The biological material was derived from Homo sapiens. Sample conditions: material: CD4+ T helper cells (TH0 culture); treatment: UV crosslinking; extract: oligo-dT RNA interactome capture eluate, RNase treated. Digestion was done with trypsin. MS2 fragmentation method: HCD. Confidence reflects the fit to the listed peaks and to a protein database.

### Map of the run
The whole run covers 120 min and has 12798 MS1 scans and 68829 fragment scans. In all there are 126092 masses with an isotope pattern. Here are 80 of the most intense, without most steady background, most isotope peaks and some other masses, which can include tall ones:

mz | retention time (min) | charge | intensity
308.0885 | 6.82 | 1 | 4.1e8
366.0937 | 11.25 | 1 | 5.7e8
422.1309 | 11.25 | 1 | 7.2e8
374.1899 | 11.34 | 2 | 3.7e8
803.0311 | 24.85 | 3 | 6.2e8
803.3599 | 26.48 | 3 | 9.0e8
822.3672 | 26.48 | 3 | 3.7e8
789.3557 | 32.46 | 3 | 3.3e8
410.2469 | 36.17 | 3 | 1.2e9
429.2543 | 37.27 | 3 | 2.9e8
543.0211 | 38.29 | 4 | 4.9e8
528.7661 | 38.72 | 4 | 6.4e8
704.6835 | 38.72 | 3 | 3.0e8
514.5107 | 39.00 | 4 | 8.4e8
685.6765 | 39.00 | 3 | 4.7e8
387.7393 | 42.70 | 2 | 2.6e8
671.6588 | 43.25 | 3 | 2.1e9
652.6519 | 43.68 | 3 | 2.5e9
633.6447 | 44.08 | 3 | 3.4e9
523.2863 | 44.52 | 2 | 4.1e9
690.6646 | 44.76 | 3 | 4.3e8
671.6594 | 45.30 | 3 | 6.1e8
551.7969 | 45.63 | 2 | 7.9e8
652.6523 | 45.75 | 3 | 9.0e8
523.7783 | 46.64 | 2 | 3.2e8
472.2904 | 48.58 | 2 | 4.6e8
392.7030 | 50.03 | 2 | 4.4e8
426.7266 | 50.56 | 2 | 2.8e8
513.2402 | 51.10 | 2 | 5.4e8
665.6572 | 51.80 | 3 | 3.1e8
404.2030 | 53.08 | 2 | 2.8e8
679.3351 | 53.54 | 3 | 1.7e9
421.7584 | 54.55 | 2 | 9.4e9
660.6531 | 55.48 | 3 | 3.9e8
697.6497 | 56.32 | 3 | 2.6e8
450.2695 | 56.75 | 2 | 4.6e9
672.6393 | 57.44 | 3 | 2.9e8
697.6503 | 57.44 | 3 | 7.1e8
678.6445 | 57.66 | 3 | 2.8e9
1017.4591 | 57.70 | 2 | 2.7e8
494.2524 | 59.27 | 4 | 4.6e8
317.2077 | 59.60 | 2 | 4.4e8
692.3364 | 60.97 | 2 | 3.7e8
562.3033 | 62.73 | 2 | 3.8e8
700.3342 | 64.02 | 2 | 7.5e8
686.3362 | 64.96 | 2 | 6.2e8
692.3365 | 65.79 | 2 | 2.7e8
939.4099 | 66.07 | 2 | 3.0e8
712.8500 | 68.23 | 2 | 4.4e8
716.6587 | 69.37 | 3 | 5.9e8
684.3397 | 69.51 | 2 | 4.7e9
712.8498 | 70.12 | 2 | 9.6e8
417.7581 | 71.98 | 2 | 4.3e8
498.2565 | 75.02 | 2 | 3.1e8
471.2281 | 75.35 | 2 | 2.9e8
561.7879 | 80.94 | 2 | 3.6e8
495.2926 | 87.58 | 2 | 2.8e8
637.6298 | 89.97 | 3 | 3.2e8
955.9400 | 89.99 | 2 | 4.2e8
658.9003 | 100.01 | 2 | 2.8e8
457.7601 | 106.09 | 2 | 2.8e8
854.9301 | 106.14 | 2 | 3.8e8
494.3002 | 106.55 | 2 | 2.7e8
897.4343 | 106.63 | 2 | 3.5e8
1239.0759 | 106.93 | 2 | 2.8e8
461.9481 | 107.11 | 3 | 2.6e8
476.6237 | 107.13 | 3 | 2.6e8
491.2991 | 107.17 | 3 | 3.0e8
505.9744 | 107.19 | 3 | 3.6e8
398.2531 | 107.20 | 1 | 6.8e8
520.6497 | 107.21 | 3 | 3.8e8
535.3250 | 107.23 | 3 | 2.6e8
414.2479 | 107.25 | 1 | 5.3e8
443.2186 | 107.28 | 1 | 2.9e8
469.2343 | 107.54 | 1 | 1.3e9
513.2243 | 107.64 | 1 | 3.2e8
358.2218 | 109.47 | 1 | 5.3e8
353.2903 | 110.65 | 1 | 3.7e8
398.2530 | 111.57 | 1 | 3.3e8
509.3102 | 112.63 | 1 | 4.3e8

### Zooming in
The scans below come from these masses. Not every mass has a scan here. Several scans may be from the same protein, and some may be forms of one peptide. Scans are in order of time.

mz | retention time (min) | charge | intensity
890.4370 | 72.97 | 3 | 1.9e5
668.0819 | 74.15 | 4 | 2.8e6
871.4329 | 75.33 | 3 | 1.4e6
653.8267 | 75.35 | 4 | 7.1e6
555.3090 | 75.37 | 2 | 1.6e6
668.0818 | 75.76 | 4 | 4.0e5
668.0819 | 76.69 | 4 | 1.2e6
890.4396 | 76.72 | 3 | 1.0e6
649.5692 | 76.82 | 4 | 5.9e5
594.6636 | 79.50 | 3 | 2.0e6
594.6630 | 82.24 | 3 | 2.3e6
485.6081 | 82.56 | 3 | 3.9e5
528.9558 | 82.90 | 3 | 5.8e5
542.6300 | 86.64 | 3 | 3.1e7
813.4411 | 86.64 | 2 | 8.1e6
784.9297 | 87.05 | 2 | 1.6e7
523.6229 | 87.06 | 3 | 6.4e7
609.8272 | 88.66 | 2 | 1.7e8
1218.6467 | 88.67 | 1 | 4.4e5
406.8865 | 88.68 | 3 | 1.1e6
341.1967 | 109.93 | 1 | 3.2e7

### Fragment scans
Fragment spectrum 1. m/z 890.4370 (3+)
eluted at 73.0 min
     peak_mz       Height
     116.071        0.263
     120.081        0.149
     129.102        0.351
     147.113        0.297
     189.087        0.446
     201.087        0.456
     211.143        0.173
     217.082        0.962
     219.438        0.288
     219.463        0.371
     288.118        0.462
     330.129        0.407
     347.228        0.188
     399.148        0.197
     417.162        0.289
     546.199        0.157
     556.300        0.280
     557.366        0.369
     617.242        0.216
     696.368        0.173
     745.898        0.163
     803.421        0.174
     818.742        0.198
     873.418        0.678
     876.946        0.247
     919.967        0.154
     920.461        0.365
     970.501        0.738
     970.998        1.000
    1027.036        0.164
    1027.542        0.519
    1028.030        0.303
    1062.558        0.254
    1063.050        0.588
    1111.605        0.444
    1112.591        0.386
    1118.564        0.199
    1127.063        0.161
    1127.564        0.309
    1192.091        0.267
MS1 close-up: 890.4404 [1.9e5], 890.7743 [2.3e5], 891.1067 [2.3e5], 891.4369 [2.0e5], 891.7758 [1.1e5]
Peak assignments:
120.081	Imm-F
129.102	y1-H2O
147.113	y1
189.087	a2
201.087	EA internal
211.143	PI internal
217.082	b2
288.118	b3
330.129	EAE internal
347.228	y3
399.148	b4-H2O
417.162	b4
546.199	b5
556.300	y11(2+)
557.366	y5
617.242	b6
745.898	y14(2+)
919.967	y17(2+)
970.501	y18(2+)
970.998	y18(2+) iso1
1027.036	y19(2+)
1062.558	y20(2+)
1063.050	y20(2+) iso1
1111.605	y11
1118.564	y21-NH3(2+)
1127.063	y21(2+)
1127.564	y21(2+) iso1
Suggested sequence: SEAEEAITSFNGH(cam)KPPGSSEPITVK, favoured

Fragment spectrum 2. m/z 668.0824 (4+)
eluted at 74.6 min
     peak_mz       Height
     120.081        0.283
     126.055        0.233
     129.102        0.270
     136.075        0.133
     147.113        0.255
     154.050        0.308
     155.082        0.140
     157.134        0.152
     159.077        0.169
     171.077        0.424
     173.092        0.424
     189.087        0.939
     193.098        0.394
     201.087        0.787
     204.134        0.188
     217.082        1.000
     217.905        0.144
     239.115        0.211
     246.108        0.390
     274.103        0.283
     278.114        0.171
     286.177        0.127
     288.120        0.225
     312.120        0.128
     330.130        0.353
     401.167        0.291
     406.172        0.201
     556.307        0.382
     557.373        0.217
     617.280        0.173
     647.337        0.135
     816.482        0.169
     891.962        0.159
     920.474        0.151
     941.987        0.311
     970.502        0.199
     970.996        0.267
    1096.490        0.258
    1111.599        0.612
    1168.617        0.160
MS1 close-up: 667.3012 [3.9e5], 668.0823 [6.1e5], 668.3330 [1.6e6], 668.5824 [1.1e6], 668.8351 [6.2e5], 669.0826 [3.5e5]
Peak assignments: nothing assigned
Suggested sequence: not identified

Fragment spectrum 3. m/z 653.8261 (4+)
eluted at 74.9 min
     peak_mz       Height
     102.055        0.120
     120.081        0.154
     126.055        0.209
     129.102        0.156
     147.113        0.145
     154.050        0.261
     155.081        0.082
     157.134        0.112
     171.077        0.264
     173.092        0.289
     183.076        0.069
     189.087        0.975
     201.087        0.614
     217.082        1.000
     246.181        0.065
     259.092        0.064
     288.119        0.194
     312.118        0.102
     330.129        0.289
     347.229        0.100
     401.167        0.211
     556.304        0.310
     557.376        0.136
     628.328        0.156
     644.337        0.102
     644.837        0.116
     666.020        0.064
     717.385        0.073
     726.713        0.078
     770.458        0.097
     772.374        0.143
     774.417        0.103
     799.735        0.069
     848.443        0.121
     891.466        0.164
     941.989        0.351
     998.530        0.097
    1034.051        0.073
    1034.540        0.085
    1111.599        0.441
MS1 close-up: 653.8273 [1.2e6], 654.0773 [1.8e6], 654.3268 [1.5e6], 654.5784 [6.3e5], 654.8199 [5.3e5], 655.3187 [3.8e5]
Peak assignments:
102.055	Imm-E
120.081	Imm-F
129.102	y1-H2O
147.113	y1
155.081	PG internal
173.092	EA-CO internal
183.076	EA-H2O internal
189.087	a2
201.087	EA internal
217.082	b2
246.181	y2
259.092	EE internal
288.119	b3
312.118	EAE-H2O internal
330.129	EAE internal
347.229	y3
401.167	AEEA internal
556.304	y11(2+)
628.328	y18(3+)
666.020	y19(3+)
717.385	y14(2+)
774.417	y15(2+)
891.466	y17(2+)
941.989	y18(2+)
998.530	y19(2+)
1034.051	y20(2+)
1111.599	y11
Suggested sequence: SEAEEAITSFNGHKPPGSSEPITVK, secure

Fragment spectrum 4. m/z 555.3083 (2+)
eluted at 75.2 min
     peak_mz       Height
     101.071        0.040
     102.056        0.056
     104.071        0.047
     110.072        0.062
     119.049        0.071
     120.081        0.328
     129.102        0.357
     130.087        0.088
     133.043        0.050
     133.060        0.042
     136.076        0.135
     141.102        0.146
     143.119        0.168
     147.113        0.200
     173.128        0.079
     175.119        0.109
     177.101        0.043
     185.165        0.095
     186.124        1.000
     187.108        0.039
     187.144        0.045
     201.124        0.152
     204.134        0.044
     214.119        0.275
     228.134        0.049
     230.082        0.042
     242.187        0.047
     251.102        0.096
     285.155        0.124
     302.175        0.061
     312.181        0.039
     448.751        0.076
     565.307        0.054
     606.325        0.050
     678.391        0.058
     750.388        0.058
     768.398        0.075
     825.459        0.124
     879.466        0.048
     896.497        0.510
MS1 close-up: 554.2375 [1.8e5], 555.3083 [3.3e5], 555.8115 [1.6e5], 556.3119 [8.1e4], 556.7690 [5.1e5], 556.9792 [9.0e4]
Peak assignments:
120.081	Imm-F
129.102	y1-H2O
130.087	y1-NH3
147.113	y1
186.124	a2
214.119	b2
285.155	b3
448.751	y7(2+)
565.307	y4
678.391	y5
825.459	y6
879.466	y7-NH3
896.497	y7
Suggested sequence: (cam)-GVAFIRFDK, favoured

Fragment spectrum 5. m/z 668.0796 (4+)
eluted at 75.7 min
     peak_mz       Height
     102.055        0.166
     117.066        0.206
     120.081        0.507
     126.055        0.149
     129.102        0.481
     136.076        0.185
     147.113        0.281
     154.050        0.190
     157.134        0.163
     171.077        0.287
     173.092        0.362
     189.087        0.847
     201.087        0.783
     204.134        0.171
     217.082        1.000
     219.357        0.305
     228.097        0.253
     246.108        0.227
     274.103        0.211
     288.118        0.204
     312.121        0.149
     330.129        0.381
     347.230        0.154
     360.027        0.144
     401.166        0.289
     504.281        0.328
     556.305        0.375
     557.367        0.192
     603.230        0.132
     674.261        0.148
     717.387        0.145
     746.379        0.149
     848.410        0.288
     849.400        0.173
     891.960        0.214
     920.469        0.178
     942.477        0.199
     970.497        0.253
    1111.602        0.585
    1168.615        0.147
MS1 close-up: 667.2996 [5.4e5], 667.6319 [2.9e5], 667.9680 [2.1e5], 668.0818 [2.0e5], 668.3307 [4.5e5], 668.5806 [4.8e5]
Peak assignments:
102.055	Imm-E
120.081	Imm-F
129.102	y1-H2O
147.113	y1
189.087	a2
217.082	b2
288.118	b3
347.230	y3
401.166	SSEP internal
556.305	y11(2+)
557.367	y5
603.230	b5
674.261	b6
717.387	y14(2+)
1111.602	y11
Suggested sequence: SEAE(cam)EAITSFNGHKPPGSSEPITVK, outside chance / SEAEE(cam)AITSFNGHKPPGSSEPITVK, outside chance
These differ only in where the modification sits.

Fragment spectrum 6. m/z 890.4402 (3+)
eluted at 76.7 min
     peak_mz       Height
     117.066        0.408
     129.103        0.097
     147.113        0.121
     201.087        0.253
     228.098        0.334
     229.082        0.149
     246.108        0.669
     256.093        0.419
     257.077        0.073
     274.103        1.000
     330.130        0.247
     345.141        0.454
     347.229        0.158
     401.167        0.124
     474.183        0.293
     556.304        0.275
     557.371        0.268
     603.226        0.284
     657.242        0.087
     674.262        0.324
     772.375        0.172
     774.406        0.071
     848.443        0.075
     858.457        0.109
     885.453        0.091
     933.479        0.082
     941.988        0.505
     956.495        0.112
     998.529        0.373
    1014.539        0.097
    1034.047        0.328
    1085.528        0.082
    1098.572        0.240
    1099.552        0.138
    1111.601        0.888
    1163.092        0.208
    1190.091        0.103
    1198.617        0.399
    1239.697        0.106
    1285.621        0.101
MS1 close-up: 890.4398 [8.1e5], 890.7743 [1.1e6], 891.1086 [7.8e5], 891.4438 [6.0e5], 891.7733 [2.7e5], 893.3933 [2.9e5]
Peak assignments:
117.066	a1
129.103	y1-H2O
147.113	y1
201.087	EA internal
246.108	a2
256.093	b2-H2O
274.103	b2
330.130	EAE internal
345.141	b3
347.229	y3
401.167	AEEA internal
474.183	b4
556.304	y11(2+)
557.371	y5
603.226	b5
674.262	b6
774.406	y15(2+)
933.479	y18-NH3(2+)
941.988	y18(2+)
998.529	y19(2+)
1014.539	y10
1034.047	y20(2+)
1098.572	y21(2+)
1111.601	y11
1163.092	y22(2+)
1190.091	y23-NH3(2+)
1198.617	y23(2+)
1239.697	y12
Suggested sequence: (cam)-SEAEEAITSFNGHKPPGSSEPITVK, uncertain / SE(cam)AEEAITSFNGHKPPGSSEPITVK, outside chance
These differ only in where the modification sits.

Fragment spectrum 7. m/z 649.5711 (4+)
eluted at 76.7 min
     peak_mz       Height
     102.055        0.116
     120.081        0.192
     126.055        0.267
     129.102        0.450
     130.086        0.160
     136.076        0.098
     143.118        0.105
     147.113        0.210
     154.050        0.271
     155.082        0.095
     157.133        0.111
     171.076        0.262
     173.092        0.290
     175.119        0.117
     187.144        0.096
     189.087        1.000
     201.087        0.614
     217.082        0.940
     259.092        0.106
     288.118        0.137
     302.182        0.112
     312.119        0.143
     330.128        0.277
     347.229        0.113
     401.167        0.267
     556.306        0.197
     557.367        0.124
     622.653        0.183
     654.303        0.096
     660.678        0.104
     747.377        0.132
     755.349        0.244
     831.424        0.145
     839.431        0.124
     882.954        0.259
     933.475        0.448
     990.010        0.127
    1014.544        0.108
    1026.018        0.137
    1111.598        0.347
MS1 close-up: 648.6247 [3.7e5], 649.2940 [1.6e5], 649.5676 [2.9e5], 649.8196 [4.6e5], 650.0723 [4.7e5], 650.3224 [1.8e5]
Peak assignments:
102.055	Imm-E
120.081	Imm-F
129.102	y1-H2O
130.086	y1-NH3
147.113	y1
155.082	PG internal
173.092	EA-CO internal
189.087	a2
201.087	EA internal
217.082	b2
259.092	EE internal
288.118	b3
312.119	EAE-H2O internal
330.128	EAE internal
347.229	y3
401.167	AEEA internal
556.306	y11(2+)
557.367	y5
622.653	y18(3+)
839.431	y16(2+)
882.954	y17(2+)
933.475	y18(2+)
990.010	y19(2+)
1014.544	y10
1111.598	y11
Suggested sequence: SEAEEAITSFN(-nh3)GHKPPGSSEPITVK, outside chance

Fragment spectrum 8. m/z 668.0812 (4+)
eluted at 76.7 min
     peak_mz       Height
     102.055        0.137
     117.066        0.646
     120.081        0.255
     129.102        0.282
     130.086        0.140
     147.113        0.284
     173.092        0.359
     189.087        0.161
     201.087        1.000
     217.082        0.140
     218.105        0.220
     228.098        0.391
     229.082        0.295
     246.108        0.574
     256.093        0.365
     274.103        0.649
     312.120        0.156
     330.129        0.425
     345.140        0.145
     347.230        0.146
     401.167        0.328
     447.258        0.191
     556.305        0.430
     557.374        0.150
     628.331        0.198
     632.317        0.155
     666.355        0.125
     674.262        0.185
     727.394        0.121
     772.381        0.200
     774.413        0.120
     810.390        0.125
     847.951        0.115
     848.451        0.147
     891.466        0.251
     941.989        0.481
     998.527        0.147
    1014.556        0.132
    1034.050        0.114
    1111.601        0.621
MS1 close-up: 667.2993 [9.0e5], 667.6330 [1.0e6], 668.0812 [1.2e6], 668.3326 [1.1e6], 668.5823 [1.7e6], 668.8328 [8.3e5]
Peak assignments:
102.055	Imm-E
120.081	Imm-F
129.102	y1-H2O
130.086	y1-NH3
147.113	y1
173.092	AE-CO internal
189.087	TS internal
201.087	AE internal
217.082	SE internal
246.108	a2
256.093	b2-H2O
274.103	b2
312.120	AEE-H2O internal
330.129	AEE internal
345.140	b3
347.230	y3
401.167	AEEA internal
556.305	y11(2+)
557.374	y5
628.331	y18(3+)
674.262	b6
774.413	y15(2+)
847.951	y16(2+)
848.451	y16(2+) iso1
891.466	y17(2+)
941.989	y18(2+)
998.527	y19(2+)
1014.556	y10
1034.050	y20(2+)
1111.601	y11
Suggested sequence: SE(cam)AEEAITSFNGHKPPGSSEPITVK, uncertain / (cam)-SEAEEAITSFNGHKPPGSSEPITVK, outside chance
These differ only in where the modification sits.

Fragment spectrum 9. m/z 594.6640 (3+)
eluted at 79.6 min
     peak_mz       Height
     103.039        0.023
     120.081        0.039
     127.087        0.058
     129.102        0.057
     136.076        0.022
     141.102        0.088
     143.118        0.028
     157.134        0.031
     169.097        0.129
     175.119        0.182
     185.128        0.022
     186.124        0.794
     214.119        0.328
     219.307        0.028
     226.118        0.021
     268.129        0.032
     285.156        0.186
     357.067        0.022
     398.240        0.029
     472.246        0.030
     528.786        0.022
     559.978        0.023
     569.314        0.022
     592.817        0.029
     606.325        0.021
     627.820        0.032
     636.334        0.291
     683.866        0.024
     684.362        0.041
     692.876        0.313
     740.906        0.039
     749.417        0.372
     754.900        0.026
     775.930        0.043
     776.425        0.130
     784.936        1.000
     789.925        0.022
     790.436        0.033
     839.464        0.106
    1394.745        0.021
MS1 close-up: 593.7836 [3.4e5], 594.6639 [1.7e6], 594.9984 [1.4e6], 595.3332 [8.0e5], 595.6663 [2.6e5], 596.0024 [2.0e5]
Peak assignments:
136.076	Imm-Y
141.102	PA-CO internal
157.134	AL-CO internal
169.097	PA internal
175.119	y1
185.128	AL internal
186.124	a2
214.119	b2
268.129	b3-NH3
285.156	b3
398.240	b4
472.246	y7(2+)
528.786	y8(2+)
569.314	y5-NH3
592.817	y9(2+)
627.820	y10-NH3(2+)
636.334	y10(2+)
683.866	y11-H2O(2+)
684.362	y11-NH3(2+)
692.876	y11(2+)
740.906	y12-NH3(2+)
749.417	y12(2+)
775.930	y13-H2O(2+)
776.425	y13-NH3(2+)
784.936	y13(2+)
Suggested sequence: NVALLSQLYH(cam)SPARR, favoured

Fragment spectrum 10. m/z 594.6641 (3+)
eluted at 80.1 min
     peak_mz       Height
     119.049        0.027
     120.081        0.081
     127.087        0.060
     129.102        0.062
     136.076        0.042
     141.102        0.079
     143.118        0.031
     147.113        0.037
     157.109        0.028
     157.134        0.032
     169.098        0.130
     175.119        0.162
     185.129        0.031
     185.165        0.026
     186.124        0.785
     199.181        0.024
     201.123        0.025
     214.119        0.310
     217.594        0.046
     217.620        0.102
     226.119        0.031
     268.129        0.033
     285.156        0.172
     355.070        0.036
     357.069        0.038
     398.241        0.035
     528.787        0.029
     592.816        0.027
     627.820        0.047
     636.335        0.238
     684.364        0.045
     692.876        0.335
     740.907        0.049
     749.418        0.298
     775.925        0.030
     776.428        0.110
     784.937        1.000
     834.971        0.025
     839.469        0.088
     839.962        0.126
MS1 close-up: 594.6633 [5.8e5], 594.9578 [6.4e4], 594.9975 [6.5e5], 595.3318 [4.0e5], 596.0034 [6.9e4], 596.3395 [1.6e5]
Peak assignments:
136.076	Imm-Y
141.102	PA-CO internal
157.109	y1-H2O
157.134	AL-CO internal
169.098	PA internal
175.119	y1
185.129	AL internal
186.124	a2
201.123	LS internal
214.119	b2
268.129	b3-NH3
285.156	b3
398.241	b4
528.787	y8(2+)
592.816	y9(2+)
627.820	y10-NH3(2+)
636.335	y10(2+)
684.364	y11-NH3(2+)
692.876	y11(2+)
740.907	y12-NH3(2+)
749.418	y12(2+)
775.925	y13-H2O(2+)
776.428	y13-NH3(2+)
784.937	y13(2+)
Suggested sequence: NVALLSQLYH(cam)SPARR, favoured

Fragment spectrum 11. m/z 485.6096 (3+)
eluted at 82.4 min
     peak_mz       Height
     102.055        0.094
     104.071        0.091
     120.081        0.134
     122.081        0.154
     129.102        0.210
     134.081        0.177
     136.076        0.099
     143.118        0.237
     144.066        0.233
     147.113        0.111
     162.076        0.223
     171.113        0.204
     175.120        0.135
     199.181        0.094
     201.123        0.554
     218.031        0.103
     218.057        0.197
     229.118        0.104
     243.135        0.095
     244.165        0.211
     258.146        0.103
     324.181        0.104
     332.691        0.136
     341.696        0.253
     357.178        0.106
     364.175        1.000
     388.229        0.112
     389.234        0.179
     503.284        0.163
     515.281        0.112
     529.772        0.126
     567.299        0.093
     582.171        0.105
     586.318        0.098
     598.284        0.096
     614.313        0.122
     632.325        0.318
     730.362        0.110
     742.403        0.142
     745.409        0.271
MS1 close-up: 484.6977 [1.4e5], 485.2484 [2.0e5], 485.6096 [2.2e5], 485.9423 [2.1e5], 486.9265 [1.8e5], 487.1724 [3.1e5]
Peak assignments:
136.076	Imm-Y
143.118	a2
171.113	b2
175.120	y1
529.772	y9(2+)
567.299	y5
586.318	y10(2+)
730.362	y6
Suggested sequence: VALLSQLYHSPAR, probable

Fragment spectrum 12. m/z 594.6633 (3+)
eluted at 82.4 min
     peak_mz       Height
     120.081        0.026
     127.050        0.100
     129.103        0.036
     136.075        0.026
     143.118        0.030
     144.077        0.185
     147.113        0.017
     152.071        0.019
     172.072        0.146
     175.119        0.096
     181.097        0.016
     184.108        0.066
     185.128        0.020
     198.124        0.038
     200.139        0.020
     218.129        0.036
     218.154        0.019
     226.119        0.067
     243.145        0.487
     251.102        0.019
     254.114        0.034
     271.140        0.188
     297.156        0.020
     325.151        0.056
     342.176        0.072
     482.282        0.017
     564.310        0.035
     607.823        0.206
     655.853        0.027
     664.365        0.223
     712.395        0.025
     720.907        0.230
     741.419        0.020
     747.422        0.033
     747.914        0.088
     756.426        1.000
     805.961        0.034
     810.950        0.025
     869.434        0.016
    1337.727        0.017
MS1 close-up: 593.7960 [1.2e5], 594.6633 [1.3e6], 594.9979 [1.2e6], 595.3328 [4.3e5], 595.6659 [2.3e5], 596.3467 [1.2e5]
Peak assignments:
136.075	Imm-Y
144.077	a1
172.072	b1
175.119	y1
185.128	AL internal
243.145	a2
254.114	b2-NH3
271.140	b2
325.151	b3-NH3
342.176	b3
482.282	y4-NH3
564.310	y9(2+)
607.823	y10(2+)
655.853	y11-NH3(2+)
664.365	y11(2+)
712.395	y12-NH3(2+)
720.907	y12(2+)
747.422	y13-H2O(2+)
747.914	y13-NH3(2+)
756.426	y13(2+)
805.961	y14(2+)
869.434	y7-NH3
Suggested sequence: (cam)-NVALLSQLYHSPARR, probable

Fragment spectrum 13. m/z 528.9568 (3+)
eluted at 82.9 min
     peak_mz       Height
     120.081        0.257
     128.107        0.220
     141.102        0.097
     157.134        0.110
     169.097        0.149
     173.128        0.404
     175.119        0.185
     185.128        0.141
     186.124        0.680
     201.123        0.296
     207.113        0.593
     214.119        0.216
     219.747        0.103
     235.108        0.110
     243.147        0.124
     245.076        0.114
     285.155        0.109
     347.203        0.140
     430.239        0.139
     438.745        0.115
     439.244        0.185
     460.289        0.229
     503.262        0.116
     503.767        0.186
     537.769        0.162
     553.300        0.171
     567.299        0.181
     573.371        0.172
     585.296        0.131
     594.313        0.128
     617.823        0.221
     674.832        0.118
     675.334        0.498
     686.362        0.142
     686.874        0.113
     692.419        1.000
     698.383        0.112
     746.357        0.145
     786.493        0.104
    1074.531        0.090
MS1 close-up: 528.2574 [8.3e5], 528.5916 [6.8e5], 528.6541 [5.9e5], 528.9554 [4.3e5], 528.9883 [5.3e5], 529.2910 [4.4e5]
Peak assignments:
175.119	y1
186.124	a2
207.113	y4-NH3(2+)
214.119	b2
285.155	b3
430.239	y4
537.769	y9(2+)
594.313	y10(2+)
746.357	y6
1074.531	y9
Suggested sequence: NVALLSQLYH(ox)SPAR, outside chance

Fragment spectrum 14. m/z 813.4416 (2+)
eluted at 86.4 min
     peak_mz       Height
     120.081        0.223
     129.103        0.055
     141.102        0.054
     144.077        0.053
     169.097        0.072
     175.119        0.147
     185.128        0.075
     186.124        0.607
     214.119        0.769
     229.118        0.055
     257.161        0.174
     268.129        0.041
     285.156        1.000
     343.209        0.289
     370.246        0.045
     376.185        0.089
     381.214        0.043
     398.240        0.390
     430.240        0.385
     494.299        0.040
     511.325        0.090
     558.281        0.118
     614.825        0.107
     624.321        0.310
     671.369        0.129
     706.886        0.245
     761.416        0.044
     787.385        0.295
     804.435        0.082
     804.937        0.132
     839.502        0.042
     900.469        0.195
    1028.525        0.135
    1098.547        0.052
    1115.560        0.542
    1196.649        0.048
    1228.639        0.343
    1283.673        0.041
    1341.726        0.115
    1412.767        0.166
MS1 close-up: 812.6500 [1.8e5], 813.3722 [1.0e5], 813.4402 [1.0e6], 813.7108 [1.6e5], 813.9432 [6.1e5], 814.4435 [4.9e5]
Peak assignments:
141.102	PA-CO internal
169.097	PA internal
175.119	y1
185.128	AL internal
186.124	a2
214.119	b2
257.161	a3
268.129	b3-NH3
285.156	b3
343.209	y3
370.246	a4
381.214	b4-NH3
398.240	b4
430.240	y4
494.299	b5-NH3
511.325	b5
558.281	y9(2+)
614.825	y10(2+)
624.321	y5
671.369	y11(2+)
706.886	y12(2+)
787.385	y6
804.435	parent-H2O(2+)
804.937	parent-H2O(2+) iso1
839.502	b8
900.469	y7
1028.525	y8
1115.560	y9
1196.649	b10
1228.639	y10
1283.673	b11
1341.726	y11
1412.767	y12
Suggested sequence: NVALLSQLYH(cam)SPAR, probable

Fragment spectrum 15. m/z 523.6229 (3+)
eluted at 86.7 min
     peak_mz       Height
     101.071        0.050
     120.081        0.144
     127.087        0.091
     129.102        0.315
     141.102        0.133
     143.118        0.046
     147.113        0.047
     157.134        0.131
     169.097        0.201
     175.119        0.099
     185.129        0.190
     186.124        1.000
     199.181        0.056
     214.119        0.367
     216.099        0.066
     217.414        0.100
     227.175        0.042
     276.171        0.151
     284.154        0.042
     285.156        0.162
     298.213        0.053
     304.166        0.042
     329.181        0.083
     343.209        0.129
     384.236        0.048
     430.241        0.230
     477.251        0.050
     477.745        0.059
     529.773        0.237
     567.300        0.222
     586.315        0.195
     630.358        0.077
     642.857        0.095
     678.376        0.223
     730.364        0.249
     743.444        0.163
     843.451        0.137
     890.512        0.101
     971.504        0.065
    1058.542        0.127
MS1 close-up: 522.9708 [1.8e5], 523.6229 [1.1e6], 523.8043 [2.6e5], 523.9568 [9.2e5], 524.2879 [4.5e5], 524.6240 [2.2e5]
Relative to scan 14, the neutral mass is about 57.02 Da lighter. Recurring here: that scan's b2, b3, y1, y3 and y4. Moved by the same mass: that scan's y5 to 567.300, y6 to 730.364, y7 to 843.451, y8 to 971.504, y9 to 1058.542.
Peak assignments:
101.071	Imm-Q
141.102	PA-CO internal
157.134	AL-CO internal
169.097	PA internal
175.119	y1
185.129	AL internal
186.124	a2
199.181	LL-CO internal
214.119	b2
216.099	SQ internal
227.175	LL internal
284.154	y5(2+)
285.156	b3
298.213	ALL internal
329.181	LSQ internal
343.209	y3
430.241	y4
477.251	y8-H2O(2+)
477.745	y8-NH3(2+)
529.773	y9(2+)
567.300	y5
586.315	y10(2+)
642.857	y11(2+)
678.376	y12(2+)
730.364	y6
843.451	y7
971.504	y8
1058.542	y9
Suggested sequence: NVALLSQLYHSPAR, secure

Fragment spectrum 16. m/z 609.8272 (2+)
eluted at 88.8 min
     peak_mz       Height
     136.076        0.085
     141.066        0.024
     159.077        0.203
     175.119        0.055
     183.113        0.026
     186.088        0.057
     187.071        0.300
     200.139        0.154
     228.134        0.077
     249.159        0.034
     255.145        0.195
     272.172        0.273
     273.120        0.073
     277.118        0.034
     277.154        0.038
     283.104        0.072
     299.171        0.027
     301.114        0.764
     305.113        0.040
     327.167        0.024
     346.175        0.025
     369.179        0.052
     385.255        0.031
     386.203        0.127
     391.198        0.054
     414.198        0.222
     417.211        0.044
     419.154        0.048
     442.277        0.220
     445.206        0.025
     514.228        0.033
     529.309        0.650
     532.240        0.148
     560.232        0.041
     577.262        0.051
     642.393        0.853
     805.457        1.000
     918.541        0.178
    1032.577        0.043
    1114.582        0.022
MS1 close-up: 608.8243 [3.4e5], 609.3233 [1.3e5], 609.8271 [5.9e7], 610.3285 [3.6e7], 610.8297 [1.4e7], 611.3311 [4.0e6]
Peak assignments:
136.076	Imm-Y
159.077	a2
175.119	y1
186.088	AN internal
187.071	b2
200.139	NL-CO internal
228.134	NL internal
249.159	LY-CO internal
255.145	y2-NH3
272.172	y2
273.120	a3
277.154	LY internal
283.104	b3-H2O
299.171	ANL internal
301.114	b3
385.255	y3
386.203	a4
391.198	NLY internal
414.198	b4
442.277	y4
529.309	y5
560.232	b5-NH3
577.262	b5
642.393	y6
805.457	y7
918.541	y8
1032.577	y9
Suggested sequence: DANLYISGLPR, secure

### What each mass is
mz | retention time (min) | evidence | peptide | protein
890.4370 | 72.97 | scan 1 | SEAEEAITSFNGH(cam)KPPGSSEPITVK (uncertain) | ELAVL1, if the peptide is right
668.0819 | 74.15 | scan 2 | unknown | -
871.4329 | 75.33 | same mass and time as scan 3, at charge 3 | SEAEEAITSFNGHKPPGSSEPITVK | ELAVL1
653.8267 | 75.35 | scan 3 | SEAEEAITSFNGHKPPGSSEPITVK | ELAVL1
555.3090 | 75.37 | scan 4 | (cam)-GVAFIRFDK (uncertain) | ELAVL1, if the peptide is right
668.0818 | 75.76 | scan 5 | SEAE(cam)EAITSFNGHKPPGSSEPITVK (only a guess) | ELAVL1, if the peptide is right
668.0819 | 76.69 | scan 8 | SE(cam)AEEAITSFNGHKPPGSSEPITVK (only a guess) | ELAVL1, if the peptide is right
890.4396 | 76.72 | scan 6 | (cam)-SEAEEAITSFNGHKPPGSSEPITVK (only a guess) | ELAVL1, if the peptide is right
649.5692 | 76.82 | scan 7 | SEAEEAITSFN(-nh3)GHKPPGSSEPITVK (only a guess) | ELAVL1, if the peptide is right
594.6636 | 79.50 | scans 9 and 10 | NVALLSQLYH(cam)SPARR (uncertain) | ELAVL1, if the peptide is right
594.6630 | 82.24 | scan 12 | (cam)-NVALLSQLYHSPARR | ELAVL1
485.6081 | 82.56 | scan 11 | VALLSQLYHSPAR | ELAVL1
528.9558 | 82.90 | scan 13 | NVALLSQLYH(ox)SPAR (only a guess) | ELAVL1, if the peptide is right
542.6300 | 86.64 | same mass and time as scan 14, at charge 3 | NVALLSQLYH(cam)SPAR | ELAVL1
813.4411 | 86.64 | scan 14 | NVALLSQLYH(cam)SPAR | ELAVL1
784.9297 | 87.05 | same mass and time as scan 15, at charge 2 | NVALLSQLYHSPAR | ELAVL1
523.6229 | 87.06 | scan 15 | NVALLSQLYHSPAR | ELAVL1
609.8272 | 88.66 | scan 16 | DANLYISGLPR | ELAVL1
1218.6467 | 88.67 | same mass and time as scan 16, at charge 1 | DANLYISGLPR | ELAVL1
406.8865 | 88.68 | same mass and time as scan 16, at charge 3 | DANLYISGLPR | ELAVL1
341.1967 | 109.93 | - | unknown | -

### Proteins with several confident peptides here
- Scans 3, 11, 12, 14, 15 and 16: 5 peptides of ELAV-like protein 1 (ELAVL1, Q15717). These scans cover residues 105-115, 158-182 and 192-206 of its 326 residues. Scans 1, 4, 5, 6, 7, 8, 9, 10 and 13 may belong here too.